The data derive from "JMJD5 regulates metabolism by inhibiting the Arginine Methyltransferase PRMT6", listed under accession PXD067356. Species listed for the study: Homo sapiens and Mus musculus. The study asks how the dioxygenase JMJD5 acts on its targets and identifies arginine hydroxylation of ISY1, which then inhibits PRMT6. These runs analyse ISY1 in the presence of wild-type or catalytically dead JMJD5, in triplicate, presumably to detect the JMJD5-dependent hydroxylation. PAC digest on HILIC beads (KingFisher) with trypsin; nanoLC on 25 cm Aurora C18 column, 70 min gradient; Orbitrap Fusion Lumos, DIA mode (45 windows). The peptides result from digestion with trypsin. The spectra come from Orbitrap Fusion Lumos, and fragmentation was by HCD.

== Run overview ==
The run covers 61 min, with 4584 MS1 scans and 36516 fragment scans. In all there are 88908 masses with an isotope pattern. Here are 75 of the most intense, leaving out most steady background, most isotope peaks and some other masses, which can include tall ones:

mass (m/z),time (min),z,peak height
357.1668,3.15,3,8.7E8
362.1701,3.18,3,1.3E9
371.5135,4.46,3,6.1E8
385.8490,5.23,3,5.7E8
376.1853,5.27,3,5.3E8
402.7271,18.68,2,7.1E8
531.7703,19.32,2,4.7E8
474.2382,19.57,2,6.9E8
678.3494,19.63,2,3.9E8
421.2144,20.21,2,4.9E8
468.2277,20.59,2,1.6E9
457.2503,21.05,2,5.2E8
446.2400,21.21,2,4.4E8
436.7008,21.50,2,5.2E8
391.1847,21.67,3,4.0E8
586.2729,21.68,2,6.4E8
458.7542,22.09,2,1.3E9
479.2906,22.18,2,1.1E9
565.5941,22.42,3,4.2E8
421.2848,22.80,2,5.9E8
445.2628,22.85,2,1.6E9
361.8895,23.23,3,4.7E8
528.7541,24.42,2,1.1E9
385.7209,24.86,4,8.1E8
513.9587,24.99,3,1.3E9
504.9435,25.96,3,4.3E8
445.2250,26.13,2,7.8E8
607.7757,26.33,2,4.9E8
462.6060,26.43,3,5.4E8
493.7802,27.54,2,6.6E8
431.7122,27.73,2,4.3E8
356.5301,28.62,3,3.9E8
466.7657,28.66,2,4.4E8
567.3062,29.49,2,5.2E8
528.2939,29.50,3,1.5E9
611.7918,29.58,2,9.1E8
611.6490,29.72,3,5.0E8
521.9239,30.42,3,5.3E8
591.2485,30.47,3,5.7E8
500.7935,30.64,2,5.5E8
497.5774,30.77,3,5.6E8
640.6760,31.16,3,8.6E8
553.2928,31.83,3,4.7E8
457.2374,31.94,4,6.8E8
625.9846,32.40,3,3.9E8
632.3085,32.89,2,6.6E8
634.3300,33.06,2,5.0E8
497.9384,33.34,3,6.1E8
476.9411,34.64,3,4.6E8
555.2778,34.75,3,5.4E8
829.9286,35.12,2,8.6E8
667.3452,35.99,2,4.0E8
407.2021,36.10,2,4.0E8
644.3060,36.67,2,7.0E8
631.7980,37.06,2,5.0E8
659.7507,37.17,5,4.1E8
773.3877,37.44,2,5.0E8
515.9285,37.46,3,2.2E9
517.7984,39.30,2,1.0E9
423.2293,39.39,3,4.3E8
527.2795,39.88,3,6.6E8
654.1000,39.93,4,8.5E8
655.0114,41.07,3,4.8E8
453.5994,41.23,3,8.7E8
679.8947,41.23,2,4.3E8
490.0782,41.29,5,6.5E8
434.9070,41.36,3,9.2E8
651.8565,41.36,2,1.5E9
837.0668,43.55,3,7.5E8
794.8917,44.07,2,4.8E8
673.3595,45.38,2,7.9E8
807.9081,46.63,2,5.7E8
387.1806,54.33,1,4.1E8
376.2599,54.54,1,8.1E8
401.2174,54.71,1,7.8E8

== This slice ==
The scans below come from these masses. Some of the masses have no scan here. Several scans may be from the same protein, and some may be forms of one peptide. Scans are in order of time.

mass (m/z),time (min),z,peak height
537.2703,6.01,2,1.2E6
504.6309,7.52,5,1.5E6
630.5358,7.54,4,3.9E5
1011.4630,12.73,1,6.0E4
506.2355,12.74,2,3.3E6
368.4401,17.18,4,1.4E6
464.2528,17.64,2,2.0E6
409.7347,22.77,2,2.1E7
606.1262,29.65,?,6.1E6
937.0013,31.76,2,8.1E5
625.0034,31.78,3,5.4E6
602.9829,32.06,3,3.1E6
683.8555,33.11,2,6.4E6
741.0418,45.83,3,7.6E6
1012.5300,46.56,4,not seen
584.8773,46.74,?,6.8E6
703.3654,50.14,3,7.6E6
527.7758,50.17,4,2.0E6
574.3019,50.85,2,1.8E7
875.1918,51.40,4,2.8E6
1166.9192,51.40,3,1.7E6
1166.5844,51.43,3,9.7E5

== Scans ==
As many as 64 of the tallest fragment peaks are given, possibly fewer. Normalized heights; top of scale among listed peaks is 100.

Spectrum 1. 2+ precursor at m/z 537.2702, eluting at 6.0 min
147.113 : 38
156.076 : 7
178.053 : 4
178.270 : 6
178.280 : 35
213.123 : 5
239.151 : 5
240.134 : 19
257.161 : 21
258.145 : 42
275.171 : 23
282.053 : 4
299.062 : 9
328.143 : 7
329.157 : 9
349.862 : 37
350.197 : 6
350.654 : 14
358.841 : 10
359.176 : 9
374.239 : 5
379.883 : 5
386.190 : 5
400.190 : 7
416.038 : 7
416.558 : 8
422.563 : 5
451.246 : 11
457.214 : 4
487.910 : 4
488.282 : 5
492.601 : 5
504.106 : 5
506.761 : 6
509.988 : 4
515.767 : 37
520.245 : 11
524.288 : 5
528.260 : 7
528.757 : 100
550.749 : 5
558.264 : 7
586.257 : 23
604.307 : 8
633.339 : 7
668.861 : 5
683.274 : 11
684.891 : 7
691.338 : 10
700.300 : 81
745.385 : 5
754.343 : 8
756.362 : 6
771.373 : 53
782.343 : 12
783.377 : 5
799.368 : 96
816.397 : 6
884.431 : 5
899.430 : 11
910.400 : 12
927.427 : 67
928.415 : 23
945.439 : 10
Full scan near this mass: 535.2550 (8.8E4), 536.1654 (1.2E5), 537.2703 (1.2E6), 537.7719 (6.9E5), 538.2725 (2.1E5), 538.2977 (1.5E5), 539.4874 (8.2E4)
Best hit: [Carbamyl]-ERQENVQK
Confidence in the match: toss-up
Peak identities: 147.113 (y1) | 275.171 (y2) | 374.239 (y3) | 488.282 (y4) | 745.385 (y6) | 451.246 (y7++) | 329.157 (b2) | 457.214 (b3) | 586.257 (b4) | 700.300 (b5) | 350.654 (b5++) | 799.368 (b6) | 400.190 (b6++) | 927.427 (b7) | 257.161 (y2-H2O) | 258.145 (y2-NH3) | 683.274 (b5-NH3) | 782.343 (b6-NH3) | 910.400 (b7-NH3) | 558.264 (a4) | 771.373 (a6) | 899.430 (a7) | 528.260 (precursor-H2O++) | 528.757 (precursor-NH3++)

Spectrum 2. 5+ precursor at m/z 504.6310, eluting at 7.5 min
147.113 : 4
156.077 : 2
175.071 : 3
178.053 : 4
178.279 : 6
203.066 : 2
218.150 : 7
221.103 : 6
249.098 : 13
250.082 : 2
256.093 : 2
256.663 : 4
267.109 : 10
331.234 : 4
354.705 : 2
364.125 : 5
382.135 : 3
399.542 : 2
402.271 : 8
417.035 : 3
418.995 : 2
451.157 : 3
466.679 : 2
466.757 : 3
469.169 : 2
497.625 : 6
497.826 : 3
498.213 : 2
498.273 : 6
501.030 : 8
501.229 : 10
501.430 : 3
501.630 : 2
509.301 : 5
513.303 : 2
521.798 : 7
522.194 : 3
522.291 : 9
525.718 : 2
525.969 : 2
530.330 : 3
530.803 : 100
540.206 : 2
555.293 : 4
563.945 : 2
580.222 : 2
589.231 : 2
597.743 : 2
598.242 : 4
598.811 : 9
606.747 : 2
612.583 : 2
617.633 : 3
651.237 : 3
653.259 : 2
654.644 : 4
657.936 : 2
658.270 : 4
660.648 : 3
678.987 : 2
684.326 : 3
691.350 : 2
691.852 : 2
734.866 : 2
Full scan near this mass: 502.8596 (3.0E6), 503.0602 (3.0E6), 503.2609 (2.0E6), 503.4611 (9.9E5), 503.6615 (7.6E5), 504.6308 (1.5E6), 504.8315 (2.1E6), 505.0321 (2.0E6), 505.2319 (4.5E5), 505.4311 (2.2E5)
Best hit: EHDSAEGSHTSGQSNGRDHQALAK
Confidence in the match: near certain
Peak identities: 147.113 (y1) | 218.150 (y2) | 331.234 (y3) | 402.271 (y4) | 530.330 (y5) | 498.273 (y9++) | 555.293 (y10++) | 598.811 (y11++) | 399.542 (y11+++) | 691.350 (y13++) | 734.866 (y14++) | 617.633 (y18+++) | 660.648 (y19+++) | 684.326 (y20+++) | 267.109 (b2) | 382.135 (b3) | 469.169 (b4) | 540.206 (b5) | 513.303 (y5-NH3) | 249.098 (b2-H2O) | 364.125 (b3-H2O) | 451.157 (b4-H2O) | 522.194 (b5-H2O) | 651.237 (b6-H2O) | 466.679 (b9-H2O++) | 589.231 (b12-H2O++) | 653.259 (b13-H2O++) | 501.030 (precursor-H2O^5) | 501.229 (precursor-NH3^5) | 501.430 (precursor-NH3^5 isotope) | 501.630 (precursor-NH3^5 2nd isotope) | 691.852 (y13++ isotope)

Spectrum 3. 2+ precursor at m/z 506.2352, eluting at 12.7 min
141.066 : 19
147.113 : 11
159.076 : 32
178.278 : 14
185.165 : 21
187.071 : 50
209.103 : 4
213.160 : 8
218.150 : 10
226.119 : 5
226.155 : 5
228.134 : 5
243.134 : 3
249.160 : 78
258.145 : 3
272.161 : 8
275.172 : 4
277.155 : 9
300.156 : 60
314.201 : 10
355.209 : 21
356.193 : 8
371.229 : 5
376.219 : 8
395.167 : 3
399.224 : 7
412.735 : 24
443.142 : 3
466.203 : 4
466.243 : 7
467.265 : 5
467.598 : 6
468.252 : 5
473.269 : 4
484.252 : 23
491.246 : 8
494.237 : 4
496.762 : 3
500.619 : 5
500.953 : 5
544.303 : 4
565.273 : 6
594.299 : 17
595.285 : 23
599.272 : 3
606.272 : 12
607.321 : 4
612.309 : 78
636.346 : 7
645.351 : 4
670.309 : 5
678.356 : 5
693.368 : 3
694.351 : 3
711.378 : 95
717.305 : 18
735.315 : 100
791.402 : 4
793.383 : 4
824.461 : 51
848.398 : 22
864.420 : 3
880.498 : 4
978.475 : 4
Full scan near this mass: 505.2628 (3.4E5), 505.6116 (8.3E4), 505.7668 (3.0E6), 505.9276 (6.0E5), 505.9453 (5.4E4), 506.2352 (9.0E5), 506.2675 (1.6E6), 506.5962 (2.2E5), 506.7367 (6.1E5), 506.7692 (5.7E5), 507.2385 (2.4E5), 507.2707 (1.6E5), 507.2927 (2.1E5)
Best hit: YIEDDTQK
Confidence in the match: near certain
Peak identities: 147.113 (y1) | 275.172 (y2) | 376.219 (y3) | 491.246 (y4) | 606.272 (y5) | 735.315 (y6) | 848.398 (y7) | 277.155 (b2) | 258.145 (y2-NH3) | 717.305 (y6-H2O) | 249.160 (a2)
Another precursor seems to contribute: GELVQEHAK, 2+, precursor 505.77. Ions: 187.071 (b2) | 218.150 (y2) | 300.156 (b3) | 355.209 (y3) | 399.224 (b4) | 484.252 (y4) | 612.309 (y5) | 711.378 (y6) | 793.383 (b7) | 824.461 (y7) | 864.420 (b8)

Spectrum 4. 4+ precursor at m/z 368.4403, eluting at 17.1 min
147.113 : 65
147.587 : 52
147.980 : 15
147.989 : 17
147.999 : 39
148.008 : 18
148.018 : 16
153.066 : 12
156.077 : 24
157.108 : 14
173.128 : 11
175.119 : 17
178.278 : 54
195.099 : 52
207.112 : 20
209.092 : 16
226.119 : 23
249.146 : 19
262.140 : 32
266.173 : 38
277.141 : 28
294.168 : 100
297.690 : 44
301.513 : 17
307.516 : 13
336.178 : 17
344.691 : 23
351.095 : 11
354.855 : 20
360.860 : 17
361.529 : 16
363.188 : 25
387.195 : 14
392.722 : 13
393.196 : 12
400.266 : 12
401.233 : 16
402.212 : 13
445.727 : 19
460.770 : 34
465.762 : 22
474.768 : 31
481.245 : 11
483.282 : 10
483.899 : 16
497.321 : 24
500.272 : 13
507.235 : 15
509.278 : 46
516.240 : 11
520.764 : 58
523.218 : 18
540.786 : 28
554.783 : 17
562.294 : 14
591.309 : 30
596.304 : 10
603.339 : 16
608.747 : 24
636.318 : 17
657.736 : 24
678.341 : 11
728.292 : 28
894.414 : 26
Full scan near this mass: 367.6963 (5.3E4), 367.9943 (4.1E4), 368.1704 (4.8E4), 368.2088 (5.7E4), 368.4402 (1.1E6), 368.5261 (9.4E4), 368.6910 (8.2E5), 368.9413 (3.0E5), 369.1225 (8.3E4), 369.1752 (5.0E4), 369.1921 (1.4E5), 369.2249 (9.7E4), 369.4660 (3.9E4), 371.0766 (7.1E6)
Best hit: RHHTRLFC[Carbamidomethyl]TDK
Confidence in the match: near certain
Peak identities: 147.113 (y1) | 262.140 (y2) | 363.188 (y3) | 523.218 (y4) | 520.764 (y8++) | 393.196 (y9+++) | 294.168 (b2) | 147.587 (b2++) | 344.691 (b5++) | 401.233 (b6++) | 474.768 (b7++) | 554.783 (b8++) | 277.141 (b2-NH3) | 207.112 (b3-H2O++) | 336.178 (b5-NH3++) | 392.722 (b6-NH3++) | 465.762 (b7-H2O++) | 596.304 (b9-H2O++) | 266.173 (a2)

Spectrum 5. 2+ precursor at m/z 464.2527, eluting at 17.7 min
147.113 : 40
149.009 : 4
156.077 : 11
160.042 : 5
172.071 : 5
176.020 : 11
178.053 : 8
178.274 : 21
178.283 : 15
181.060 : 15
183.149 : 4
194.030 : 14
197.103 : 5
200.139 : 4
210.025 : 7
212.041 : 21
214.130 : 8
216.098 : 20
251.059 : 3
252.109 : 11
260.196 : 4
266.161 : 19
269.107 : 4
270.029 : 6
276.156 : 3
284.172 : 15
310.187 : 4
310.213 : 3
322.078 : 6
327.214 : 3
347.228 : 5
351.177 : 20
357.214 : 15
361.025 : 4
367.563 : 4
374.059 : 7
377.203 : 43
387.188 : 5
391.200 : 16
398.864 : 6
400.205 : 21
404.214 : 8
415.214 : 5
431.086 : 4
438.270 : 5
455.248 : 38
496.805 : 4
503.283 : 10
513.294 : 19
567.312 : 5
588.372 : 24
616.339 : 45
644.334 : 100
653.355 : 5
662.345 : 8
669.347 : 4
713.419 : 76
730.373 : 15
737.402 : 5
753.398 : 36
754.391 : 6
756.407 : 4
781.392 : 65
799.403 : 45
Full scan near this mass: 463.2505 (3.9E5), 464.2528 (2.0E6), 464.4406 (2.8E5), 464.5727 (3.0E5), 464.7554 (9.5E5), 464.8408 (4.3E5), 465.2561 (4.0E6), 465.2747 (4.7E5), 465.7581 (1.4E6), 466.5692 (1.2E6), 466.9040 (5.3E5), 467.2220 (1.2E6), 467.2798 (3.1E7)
Best hit: GRIWMHK
Confidence in the match: near certain
Peak identities: 147.113 (y1) | 284.172 (y2) | 415.214 (y3) | 214.130 (b2) | 327.214 (b3) | 513.294 (b4) | 644.334 (b5) | 781.392 (b6) | 391.200 (b6++) | 266.161 (y2-H2O) | 197.103 (b2-NH3) | 310.187 (b3-NH3) | 616.339 (a5) | 753.398 (a6) | 455.248 (precursor-H2O++)

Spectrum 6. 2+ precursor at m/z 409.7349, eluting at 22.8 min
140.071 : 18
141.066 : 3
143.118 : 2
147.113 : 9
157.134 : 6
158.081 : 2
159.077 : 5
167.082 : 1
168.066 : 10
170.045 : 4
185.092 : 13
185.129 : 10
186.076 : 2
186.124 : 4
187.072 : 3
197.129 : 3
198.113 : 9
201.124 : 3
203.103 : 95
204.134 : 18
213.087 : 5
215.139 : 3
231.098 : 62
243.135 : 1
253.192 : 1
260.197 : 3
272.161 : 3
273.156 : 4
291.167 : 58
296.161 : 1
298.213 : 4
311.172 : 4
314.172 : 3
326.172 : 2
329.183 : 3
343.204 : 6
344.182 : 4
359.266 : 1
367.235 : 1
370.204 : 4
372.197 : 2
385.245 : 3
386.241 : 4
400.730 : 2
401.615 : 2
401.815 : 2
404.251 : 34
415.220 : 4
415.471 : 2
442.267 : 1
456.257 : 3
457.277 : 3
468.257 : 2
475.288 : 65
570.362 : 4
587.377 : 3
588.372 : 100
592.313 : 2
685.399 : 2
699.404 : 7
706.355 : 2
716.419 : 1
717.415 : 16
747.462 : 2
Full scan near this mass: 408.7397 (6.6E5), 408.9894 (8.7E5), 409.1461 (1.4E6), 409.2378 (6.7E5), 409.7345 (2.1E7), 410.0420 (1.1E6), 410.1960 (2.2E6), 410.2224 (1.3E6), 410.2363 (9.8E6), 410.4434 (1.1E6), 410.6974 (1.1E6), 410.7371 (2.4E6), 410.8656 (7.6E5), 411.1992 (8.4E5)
Best hit: TEIALSGK
Confidence in the match: near certain
Peak identities: 147.113 (y1) | 204.134 (y2) | 291.167 (y3) | 404.251 (y4) | 475.288 (y5) | 588.372 (y6) | 717.415 (y7) | 231.098 (b2) | 344.182 (b3) | 415.220 (b4) | 186.124 (y2-H2O) | 273.156 (y3-H2O) | 386.241 (y4-H2O) | 457.277 (y5-H2O) | 570.362 (y6-H2O) | 699.404 (y7-H2O) | 213.087 (b2-H2O) | 326.172 (b3-H2O) | 203.103 (a2) | 400.730 (precursor-H2O++) | 157.134 (internal-IA-CO) | 185.129 (internal-IA) | 201.124 (internal-LS) | 215.139 (internal-EI-CO) | 243.135 (internal-EI) | 272.161 (internal-ALS) | 296.161 (internal-EIA-H2O) | 298.213 (internal-IAL) | 314.172 (internal-EIA) | 329.183 (internal-ALSG) | 385.245 (internal-IALS)

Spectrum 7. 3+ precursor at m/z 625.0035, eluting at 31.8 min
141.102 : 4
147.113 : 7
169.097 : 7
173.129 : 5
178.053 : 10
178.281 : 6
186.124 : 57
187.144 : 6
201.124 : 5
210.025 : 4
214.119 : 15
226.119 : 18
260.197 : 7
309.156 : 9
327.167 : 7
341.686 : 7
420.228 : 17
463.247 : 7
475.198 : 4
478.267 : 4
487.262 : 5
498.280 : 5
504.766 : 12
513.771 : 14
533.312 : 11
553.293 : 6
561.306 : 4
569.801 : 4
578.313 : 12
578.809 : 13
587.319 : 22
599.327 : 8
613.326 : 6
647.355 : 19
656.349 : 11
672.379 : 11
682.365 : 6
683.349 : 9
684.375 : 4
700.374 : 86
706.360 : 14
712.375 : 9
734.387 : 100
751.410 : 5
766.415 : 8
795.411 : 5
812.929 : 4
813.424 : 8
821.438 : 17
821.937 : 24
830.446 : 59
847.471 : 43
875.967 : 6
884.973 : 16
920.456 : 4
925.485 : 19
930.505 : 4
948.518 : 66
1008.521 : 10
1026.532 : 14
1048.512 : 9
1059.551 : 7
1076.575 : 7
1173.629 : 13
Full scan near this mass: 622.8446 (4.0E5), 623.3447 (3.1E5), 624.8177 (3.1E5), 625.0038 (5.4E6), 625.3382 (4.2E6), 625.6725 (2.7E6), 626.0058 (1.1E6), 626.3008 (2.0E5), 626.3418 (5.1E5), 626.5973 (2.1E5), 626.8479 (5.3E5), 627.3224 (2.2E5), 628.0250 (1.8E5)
Best hit: NVQRTTPQTLSNLC[Carbamidomethyl]LK
Confidence in the match: near certain
Peak identities: 147.113 (y1) | 260.197 (y2) | 420.228 (y3) | 533.312 (y4) | 647.355 (y5) | 734.387 (y6) | 847.471 (y7) | 948.518 (y8) | 1076.575 (y9) | 1173.629 (y10) | 587.319 (y10++) | 766.415 (y13++) | 830.446 (y14++) | 214.119 (b2) | 498.280 (b4) | 599.327 (b5) | 700.374 (b6) | 925.485 (b8) | 463.247 (b8++) | 1026.532 (b9) | 513.771 (b9++) | 930.505 (y8-H2O) | 1059.551 (y9-NH3) | 578.313 (y10-H2O++) | 578.809 (y10-NH3++) | 821.438 (y14-H2O++) | 821.937 (y14-NH3++) | 682.365 (b6-H2O) | 683.349 (b6-NH3) | 341.686 (b6-H2O++) | 1008.521 (b9-H2O) | 504.766 (b9-H2O++) | 561.306 (b10-H2O++) | 186.124 (a2) | 672.379 (a6) | 173.129 (internal-LS-CO) | 201.124 (internal-LS) | 226.119 (internal-PQ) | 309.156 (internal-TPQ-H2O) | 327.167 (internal-TPQ) | 475.198 (internal-SNLC[Carbamidomethyl]) | 487.262 (internal-QRTT)

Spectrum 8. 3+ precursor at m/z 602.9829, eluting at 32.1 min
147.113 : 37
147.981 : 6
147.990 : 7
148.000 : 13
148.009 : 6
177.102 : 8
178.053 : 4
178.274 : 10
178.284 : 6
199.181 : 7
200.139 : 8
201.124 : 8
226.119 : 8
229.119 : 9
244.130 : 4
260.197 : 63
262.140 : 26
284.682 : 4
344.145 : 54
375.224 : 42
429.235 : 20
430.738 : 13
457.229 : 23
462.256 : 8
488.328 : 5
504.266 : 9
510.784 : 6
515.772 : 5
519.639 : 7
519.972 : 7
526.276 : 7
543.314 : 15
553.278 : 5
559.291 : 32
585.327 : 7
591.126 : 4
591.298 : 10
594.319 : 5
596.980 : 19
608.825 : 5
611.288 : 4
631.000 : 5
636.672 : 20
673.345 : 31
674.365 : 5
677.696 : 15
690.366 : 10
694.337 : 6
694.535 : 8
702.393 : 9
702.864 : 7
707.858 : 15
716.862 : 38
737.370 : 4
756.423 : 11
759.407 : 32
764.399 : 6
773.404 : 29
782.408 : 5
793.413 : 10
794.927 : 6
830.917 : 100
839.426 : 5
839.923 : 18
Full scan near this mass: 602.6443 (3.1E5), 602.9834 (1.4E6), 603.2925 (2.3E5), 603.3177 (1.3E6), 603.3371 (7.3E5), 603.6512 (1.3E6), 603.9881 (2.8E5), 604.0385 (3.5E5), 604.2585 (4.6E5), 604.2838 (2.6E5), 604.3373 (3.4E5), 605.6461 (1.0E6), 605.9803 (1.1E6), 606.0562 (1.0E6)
Best hit: GFLLRDRGSDVESLDK
Confidence in the match: very likely
Peak identities: 147.113 (y1) | 262.140 (y2) | 375.224 (y3) | 462.256 (y4) | 591.298 (y5) | 690.366 (y6) | 553.278 (y10++) | 702.393 (b6) | 559.291 (b10++) | 608.825 (b11++) | 673.345 (b12++) | 716.862 (b13++) | 773.404 (b14++) | 830.917 (b15++) | 244.130 (y2-H2O) | 793.413 (y14-NH3++) | 707.858 (b13-H2O++) | 764.399 (b14-H2O++) | 177.102 (a2) | 596.980 (precursor-H2O+++) | 201.124 (internal-SL) | 229.119 (internal-VE) | 344.145 (internal-DVE) | 429.235 (internal-VESL)

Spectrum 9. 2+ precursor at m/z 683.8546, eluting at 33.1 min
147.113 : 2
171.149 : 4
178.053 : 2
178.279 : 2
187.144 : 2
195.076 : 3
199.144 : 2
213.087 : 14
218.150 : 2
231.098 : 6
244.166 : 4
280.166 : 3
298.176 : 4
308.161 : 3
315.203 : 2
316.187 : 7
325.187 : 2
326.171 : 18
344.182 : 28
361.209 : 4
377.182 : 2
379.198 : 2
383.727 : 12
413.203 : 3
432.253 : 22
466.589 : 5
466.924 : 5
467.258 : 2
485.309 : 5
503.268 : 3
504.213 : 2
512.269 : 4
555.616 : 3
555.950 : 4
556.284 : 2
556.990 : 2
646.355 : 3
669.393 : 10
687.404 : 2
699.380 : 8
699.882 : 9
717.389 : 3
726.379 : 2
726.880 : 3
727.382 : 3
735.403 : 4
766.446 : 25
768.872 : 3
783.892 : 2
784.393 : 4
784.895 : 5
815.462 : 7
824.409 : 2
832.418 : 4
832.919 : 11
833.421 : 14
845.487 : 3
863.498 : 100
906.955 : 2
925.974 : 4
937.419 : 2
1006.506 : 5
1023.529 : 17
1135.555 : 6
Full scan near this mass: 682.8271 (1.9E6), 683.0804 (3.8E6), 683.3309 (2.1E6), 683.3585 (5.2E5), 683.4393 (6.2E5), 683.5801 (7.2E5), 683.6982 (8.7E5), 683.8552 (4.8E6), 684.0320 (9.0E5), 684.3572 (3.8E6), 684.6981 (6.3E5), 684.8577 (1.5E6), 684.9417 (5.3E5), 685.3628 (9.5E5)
Best hit: [Acetyl]-STLC[Carbamidomethyl]PPPSPAVAK
Confidence in the match: toss-up
Other candidates: [Acetyl]-STIC[Carbamidomethyl]PPPSPAVAK (toss-up)
The sequence fits with Ile and with Leu.
Peak identities (first sequence): 147.113 (y1) | 218.150 (y2) | 485.309 (y5) | 669.393 (y7) | 766.446 (y8) | 383.727 (y8++) | 863.498 (y9) | 432.253 (y9++) | 1023.529 (y10) | 512.269 (y10++) | 231.098 (b2) | 344.182 (b3) | 504.213 (b4) | 845.487 (y9-H2O) | 1006.506 (y10-NH3) | 503.268 (y10-H2O++) | 213.087 (b2-H2O) | 326.171 (b3-H2O) | 316.187 (a3) | 379.198 (internal-PPPS)
Another precursor seems to contribute: VVYLRC[Carbamidomethyl]TGGEVGATSALAPK, 3+, precursor 683.70. Ions: 199.144 (b2) | 244.166 (y2) | 315.203 (y3) | 687.404 (y7) | 815.462 (y9) | 1135.555 (b10)

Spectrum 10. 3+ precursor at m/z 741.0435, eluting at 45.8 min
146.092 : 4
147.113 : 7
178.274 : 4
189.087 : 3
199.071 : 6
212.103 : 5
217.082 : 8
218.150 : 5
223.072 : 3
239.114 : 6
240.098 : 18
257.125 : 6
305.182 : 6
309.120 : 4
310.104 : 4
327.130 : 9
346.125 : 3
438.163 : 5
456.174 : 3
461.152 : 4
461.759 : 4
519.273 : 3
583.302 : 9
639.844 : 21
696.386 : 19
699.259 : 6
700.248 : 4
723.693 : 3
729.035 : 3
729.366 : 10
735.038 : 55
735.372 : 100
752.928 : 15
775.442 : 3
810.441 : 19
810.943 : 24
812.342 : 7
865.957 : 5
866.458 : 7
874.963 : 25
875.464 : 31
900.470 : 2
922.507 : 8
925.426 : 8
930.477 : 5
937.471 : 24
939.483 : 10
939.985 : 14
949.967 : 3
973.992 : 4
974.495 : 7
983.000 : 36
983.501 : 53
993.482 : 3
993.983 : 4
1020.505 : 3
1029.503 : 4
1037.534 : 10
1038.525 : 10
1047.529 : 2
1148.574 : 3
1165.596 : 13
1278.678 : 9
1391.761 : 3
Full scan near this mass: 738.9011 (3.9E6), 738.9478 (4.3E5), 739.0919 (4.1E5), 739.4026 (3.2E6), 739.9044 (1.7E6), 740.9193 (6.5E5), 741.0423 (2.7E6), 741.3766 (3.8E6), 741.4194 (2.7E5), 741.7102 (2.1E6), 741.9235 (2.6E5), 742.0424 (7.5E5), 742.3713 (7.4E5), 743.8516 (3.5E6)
Best hit: QQSEEDLLLQDFSRNLSAK
Confidence in the match: near certain
Peak identities: 147.113 (y1) | 218.150 (y2) | 305.182 (y3) | 775.442 (y7) | 922.507 (y8) | 461.759 (y8++) | 1037.534 (y9) | 519.273 (y9++) | 1165.596 (y10) | 583.302 (y10++) | 1278.678 (y11) | 639.844 (y11++) | 1391.761 (y12) | 696.386 (y12++) | 752.928 (y13++) | 810.441 (y14++) | 874.963 (y15++) | 939.483 (y16++) | 983.000 (y17++) | 257.125 (b2) | 1020.505 (y9-NH3) | 1148.574 (y10-NH3) | 865.957 (y15-H2O++) | 930.477 (y16-H2O++) | 973.992 (y17-H2O++) | 974.495 (y17-NH3++) | 239.114 (b2-H2O) | 240.098 (b2-NH3) | 327.130 (b3-NH3) | 456.174 (b4-NH3) | 699.259 (b6-H2O) | 700.248 (b6-NH3) | 812.342 (b7-H2O) | 925.426 (b8-H2O) | 949.967 (b16-H2O++) | 993.482 (b17-H2O++) | 993.983 (b17-NH3++) | 735.038 (precursor-H2O+++) | 735.372 (precursor-NH3+++) | 189.087 (internal-SE-CO) | 199.071 (internal-SE-H2O) | 217.082 (internal-SE) | 346.125 (internal-SEE) | 461.152 (internal-SEED) | 810.943 (y14++ isotope) | 866.458 (y15-H2O++ isotope) | 875.464 (y15++ isotope) | 939.985 (y16++ isotope) | 983.501 (y17++ isotope)

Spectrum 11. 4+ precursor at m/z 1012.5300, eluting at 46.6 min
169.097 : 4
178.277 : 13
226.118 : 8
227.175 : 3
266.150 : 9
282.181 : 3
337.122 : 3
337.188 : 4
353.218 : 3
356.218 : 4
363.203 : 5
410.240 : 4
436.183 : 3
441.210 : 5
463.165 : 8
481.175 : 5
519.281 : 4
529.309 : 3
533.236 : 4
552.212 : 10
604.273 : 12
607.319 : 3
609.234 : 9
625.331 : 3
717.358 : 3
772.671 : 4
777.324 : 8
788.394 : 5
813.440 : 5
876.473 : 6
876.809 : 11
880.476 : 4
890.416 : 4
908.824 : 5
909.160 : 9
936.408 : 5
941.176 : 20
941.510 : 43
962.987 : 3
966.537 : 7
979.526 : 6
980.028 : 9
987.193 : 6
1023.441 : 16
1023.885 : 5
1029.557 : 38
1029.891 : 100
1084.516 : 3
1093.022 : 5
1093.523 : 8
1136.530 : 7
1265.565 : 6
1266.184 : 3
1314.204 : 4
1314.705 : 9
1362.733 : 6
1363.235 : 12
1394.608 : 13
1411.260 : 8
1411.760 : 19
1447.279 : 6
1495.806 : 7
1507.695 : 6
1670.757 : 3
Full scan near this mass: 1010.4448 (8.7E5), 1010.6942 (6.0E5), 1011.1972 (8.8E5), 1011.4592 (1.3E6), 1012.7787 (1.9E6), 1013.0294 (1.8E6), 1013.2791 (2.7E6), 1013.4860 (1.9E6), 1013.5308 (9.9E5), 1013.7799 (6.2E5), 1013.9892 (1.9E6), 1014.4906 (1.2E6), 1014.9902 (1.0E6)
Best hit: [Acetyl]-MYSGAGPALAPPAPPPPIQGYAFKPPPRPDFGTSGRTIK
Confidence in the match: very likely
Peak identities: 410.240 (y8++) | 966.537 (y9) | 813.440 (y15++) | 1314.204 (y24++) | 876.473 (y24+++) | 1362.733 (y25++) | 908.824 (y25+++) | 1411.260 (y26++) | 941.176 (y26+++) | 1029.557 (y29+++) | 337.122 (b2) | 481.175 (b4) | 552.212 (b5) | 609.234 (b6) | 777.324 (b8) | 463.165 (b4-H2O) | 226.118 (internal-AGP) | 266.150 (internal-APP) | 282.181 (internal-PAL) | 337.188 (internal-APPA) | 353.218 (internal-PALA) | 363.203 (internal-PPAP) | 876.809 (y24+++ isotope) | 909.160 (y25+++ isotope) | 941.510 (y26+++ isotope) | 1029.891 (y29+++ isotope) | 1314.705 (y24++ isotope) | 1363.235 (y25++ isotope) | 1411.760 (y26++ isotope)
Another precursor seems to contribute: LLEYIEEISC[Carbamidomethyl]ASDQVEK, 2+, precursor 1013.49. Ions: 227.175 (b2) | 356.218 (b3) | 519.281 (b4) | 936.408 (y8) | 1023.441 (y9) | 1136.530 (y10) | 1265.565 (y11) | 1394.608 (y12) | 1507.695 (y13) | 1670.757 (y14)

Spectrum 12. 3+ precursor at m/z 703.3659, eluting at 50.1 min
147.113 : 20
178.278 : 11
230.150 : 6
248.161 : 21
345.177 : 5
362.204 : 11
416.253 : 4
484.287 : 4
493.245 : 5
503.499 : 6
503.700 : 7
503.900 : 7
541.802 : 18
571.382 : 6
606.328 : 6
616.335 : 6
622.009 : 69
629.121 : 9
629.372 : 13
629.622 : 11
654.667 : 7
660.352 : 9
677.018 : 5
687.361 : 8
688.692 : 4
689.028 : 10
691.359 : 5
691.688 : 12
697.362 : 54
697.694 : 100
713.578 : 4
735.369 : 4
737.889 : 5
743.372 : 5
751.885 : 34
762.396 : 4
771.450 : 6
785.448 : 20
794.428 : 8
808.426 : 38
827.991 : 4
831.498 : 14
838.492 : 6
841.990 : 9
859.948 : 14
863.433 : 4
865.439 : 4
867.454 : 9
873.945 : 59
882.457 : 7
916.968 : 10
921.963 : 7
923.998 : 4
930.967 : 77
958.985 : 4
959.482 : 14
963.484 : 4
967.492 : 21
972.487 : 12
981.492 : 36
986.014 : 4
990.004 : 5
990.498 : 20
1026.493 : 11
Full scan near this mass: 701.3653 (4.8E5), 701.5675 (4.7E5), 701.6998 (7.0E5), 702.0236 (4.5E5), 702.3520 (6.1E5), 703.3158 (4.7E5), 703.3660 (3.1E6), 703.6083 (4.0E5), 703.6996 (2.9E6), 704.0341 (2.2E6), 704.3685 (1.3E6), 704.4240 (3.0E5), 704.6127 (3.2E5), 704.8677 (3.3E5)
Best hit: EDLARLLRDYQELMNTK
Confidence in the match: near certain
Peak identities: 147.113 (y1) | 248.161 (y2) | 362.204 (y3) | 493.245 (y4) | 606.328 (y5) | 735.369 (y6) | 863.433 (y7) | 1026.493 (y8) | 762.396 (y12++) | 622.009 (y15+++) | 660.352 (y16+++) | 484.287 (b8++) | 541.802 (b9++) | 687.361 (b11++) | 751.885 (b12++) | 808.426 (b13++) | 873.945 (b14++) | 930.967 (b15++) | 981.492 (b16++) | 230.150 (y2-H2O) | 345.177 (y3-NH3) | 867.454 (y14-NH3++) | 923.998 (y15-NH3++) | 743.372 (b12-NH3++) | 865.439 (b14-NH3++) | 921.963 (b15-H2O++) | 972.487 (b16-H2O++) | 697.362 (precursor-H2O+++) | 697.694 (precursor-NH3+++)

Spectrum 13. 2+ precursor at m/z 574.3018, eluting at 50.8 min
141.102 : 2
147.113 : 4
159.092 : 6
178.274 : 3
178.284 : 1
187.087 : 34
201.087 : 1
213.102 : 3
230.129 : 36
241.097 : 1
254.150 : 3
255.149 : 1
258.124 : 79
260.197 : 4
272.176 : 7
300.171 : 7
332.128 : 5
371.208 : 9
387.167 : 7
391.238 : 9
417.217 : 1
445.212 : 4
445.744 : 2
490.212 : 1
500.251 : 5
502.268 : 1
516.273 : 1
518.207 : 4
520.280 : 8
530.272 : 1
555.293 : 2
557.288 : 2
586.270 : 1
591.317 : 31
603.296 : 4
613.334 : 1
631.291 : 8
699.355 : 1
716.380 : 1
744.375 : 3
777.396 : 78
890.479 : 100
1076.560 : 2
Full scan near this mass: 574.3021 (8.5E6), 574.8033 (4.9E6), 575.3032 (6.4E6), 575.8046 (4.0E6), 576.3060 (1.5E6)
Best hit: AWLWAEMLK
Confidence in the match: near certain
Peak identities: 147.113 (y1) | 260.197 (y2) | 391.238 (y3) | 520.280 (y4) | 591.317 (y5) | 777.396 (y6) | 890.479 (y7) | 445.744 (y7++) | 1076.560 (y8) | 258.124 (b2) | 371.208 (b3) | 557.288 (b4) | 502.268 (y4-H2O) | 530.272 (y8-NH3++) | 230.129 (a2) | 201.087 (internal-AE) | 272.176 (internal-WL-CO) | 300.171 (internal-WL) | 332.128 (internal-AEM) | 387.167 (internal-WAE) | 445.212 (internal-AEML) | 500.251 (internal-LWAE) | 518.207 (internal-WAEM) | 159.092 (imm(W))

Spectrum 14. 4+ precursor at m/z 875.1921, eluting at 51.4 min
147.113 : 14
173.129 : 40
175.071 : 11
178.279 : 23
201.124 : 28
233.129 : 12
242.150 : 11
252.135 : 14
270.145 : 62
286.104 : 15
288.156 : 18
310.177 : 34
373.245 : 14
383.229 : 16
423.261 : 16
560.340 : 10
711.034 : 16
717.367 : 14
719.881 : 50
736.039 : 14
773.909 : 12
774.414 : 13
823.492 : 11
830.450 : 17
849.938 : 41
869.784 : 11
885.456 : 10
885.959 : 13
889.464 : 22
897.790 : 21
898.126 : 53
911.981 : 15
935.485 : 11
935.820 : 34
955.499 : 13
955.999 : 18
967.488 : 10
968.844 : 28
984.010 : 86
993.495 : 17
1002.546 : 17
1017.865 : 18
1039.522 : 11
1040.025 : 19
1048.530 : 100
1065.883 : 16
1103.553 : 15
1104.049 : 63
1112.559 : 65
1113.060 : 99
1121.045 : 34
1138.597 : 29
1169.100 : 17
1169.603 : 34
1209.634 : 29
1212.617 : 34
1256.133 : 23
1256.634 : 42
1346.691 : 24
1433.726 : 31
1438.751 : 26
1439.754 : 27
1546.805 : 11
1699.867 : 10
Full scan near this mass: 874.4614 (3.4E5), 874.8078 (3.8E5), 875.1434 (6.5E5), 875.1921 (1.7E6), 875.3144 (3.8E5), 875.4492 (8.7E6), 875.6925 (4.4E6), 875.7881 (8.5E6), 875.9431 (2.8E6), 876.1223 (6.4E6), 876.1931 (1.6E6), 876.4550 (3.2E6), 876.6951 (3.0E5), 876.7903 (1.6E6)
Best hit: DSTGSFVLPFRQVMYAPYPTTHIDVDVNTVK
Confidence in the match: very likely
Peak identities: 147.113 (y1) | 560.340 (y5) | 889.464 (y8) | 1002.546 (y9) | 1438.751 (y13) | 719.881 (y13++) | 849.938 (y15++) | 885.456 (y16++) | 897.790 (y23+++) | 935.485 (y24+++) | 286.104 (b3-H2O) | 1121.045 (b20-NH3++) | 175.071 (a2) | 885.959 (y16++ isotope) | 898.126 (y23+++ isotope) | 935.820 (y24+++ isotope) | 1439.754 (y13 isotope)
Another precursor seems to contribute: LSSLQEGSYLLSHAAEDSSLLIYK, 3+, precursor 875.45. Ions: 201.124 (b2) | 288.156 (b3) | 310.177 (y2) | 423.261 (y3) | 823.492 (y7) | 1138.597 (y10) | 1209.634 (y11) | 1346.691 (y12) | 1433.726 (y13) | 1546.805 (y14)

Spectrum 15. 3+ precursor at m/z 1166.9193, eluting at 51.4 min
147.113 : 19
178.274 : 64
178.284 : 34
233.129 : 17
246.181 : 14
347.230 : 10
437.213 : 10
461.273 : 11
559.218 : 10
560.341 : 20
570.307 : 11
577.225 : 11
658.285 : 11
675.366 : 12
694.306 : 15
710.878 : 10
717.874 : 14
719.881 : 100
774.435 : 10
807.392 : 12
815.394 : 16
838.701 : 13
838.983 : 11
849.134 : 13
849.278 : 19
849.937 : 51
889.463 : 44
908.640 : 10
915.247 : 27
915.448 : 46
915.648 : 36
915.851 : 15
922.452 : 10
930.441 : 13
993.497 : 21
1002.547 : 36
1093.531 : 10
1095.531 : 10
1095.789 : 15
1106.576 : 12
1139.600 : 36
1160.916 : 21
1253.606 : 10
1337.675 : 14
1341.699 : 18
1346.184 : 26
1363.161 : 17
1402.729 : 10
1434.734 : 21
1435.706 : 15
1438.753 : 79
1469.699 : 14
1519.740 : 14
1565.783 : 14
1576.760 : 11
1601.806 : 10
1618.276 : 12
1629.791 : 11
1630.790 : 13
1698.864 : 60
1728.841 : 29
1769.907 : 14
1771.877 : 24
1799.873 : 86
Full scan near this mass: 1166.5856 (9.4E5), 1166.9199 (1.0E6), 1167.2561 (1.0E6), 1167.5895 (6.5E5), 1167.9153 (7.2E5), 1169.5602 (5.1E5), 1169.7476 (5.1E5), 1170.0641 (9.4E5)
Best hit: DSTGSFVLPFRQVMYAPYPTTHIDVDVNTVK picked at isotope +1
Confidence in the match: near certain
Peak identities: 147.113 (y1) | 246.181 (y2) | 347.230 (y3) | 461.273 (y4) | 560.341 (y5) | 675.366 (y6) | 774.435 (y7) | 889.463 (y8) | 1002.547 (y9) | 1139.600 (y10) | 570.307 (y10++) | 1341.699 (y12) | 1438.753 (y13) | 719.881 (y13++) | 1601.806 (y14) | 1698.864 (y15) | 849.937 (y15++) | 1769.907 (y16) | 1346.184 (y23++) | 1402.729 (y24++) | 694.306 (b7) | 807.392 (b8) | 1434.734 (b13) | 717.874 (b13++) | 1565.783 (b14) | 1728.841 (b15) | 1799.873 (b16) | 1469.699 (b26++) | 710.878 (y13-H2O++) | 1337.675 (y23-NH3++) | 577.225 (b6-H2O) | 1618.276 (b29-NH3++) | 1771.877 (a16) | 1160.916 (precursor-NH3+++) | 437.213 (internal-PTTH)

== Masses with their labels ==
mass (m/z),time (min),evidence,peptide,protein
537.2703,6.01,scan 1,[Carbamyl]-ERQENVQK (uncertain),"C9orf72, if the peptide is right"
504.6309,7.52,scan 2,EHDSAEGSHTSGQSNGRDHQALAK,AGO2
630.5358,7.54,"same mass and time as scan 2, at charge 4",EHDSAEGSHTSGQSNGRDHQALAK,AGO2
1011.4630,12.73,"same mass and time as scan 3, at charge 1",YIEDDTQK,C9orf72
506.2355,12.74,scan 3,YIEDDTQK,C9orf72
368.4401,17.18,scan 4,RHHTRLFC[Carbamidomethyl]TDK,AGO2
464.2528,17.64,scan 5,GRIWMHK,C9orf72
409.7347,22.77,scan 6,TEIALSGK,C9orf72
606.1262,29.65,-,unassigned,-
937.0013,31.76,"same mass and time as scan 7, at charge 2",NVQRTTPQTLSNLC[Carbamidomethyl]LK,AGO2
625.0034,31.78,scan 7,NVQRTTPQTLSNLC[Carbamidomethyl]LK,AGO2
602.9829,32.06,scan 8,GFLLRDRGSDVESLDK,YME1L1
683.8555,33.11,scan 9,[Acetyl]-STLC[Carbamidomethyl]PPPSPAVAK (I or L uncertain),C9orf72
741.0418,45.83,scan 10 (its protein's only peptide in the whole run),QQSEEDLLLQDFSRNLSAK,SSR3 (rests on one peptide)
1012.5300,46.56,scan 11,[Acetyl]-MYSGAGPALAPPAPPPPIQGYAFKPPPRPDFGTSGRTIK,AGO2
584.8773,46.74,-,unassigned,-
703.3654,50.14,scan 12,EDLARLLRDYQELMNTK,"KRT1 (or a close relative), a contaminant"
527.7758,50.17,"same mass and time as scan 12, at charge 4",EDLARLLRDYQELMNTK,"KRT1 (or a close relative), a contaminant"
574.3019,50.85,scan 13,AWLWAEMLK,THOC6
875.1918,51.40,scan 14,DSTGSFVLPFRQVMYAPYPTTHIDVDVNTVK,C9orf72
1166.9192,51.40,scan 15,DSTGSFVLPFRQVMYAPYPTTHIDVDVNTVK picked at isotope +1,C9orf72
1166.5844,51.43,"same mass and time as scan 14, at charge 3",DSTGSFVLPFRQVMYAPYPTTHIDVDVNTVK,C9orf72

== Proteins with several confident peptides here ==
- Scans 2, 4, 7 and 11: 4 peptides of Protein argonaute-2 (AGO2, Q9UKV8). These scans cover residues 1-39, 551-566, 710-720 and 821-844 of its 859 residues.
- Scans 3, 5, 6, 9, 14 and 15: 5 peptides of Guanine nucleotide exchange factor C9orf72 (C9orf72, Q96LT7). These scans cover residues 2-22, 142-148, 286-316 and 415-422 of its 481 residues. Scan 1 may belong here too.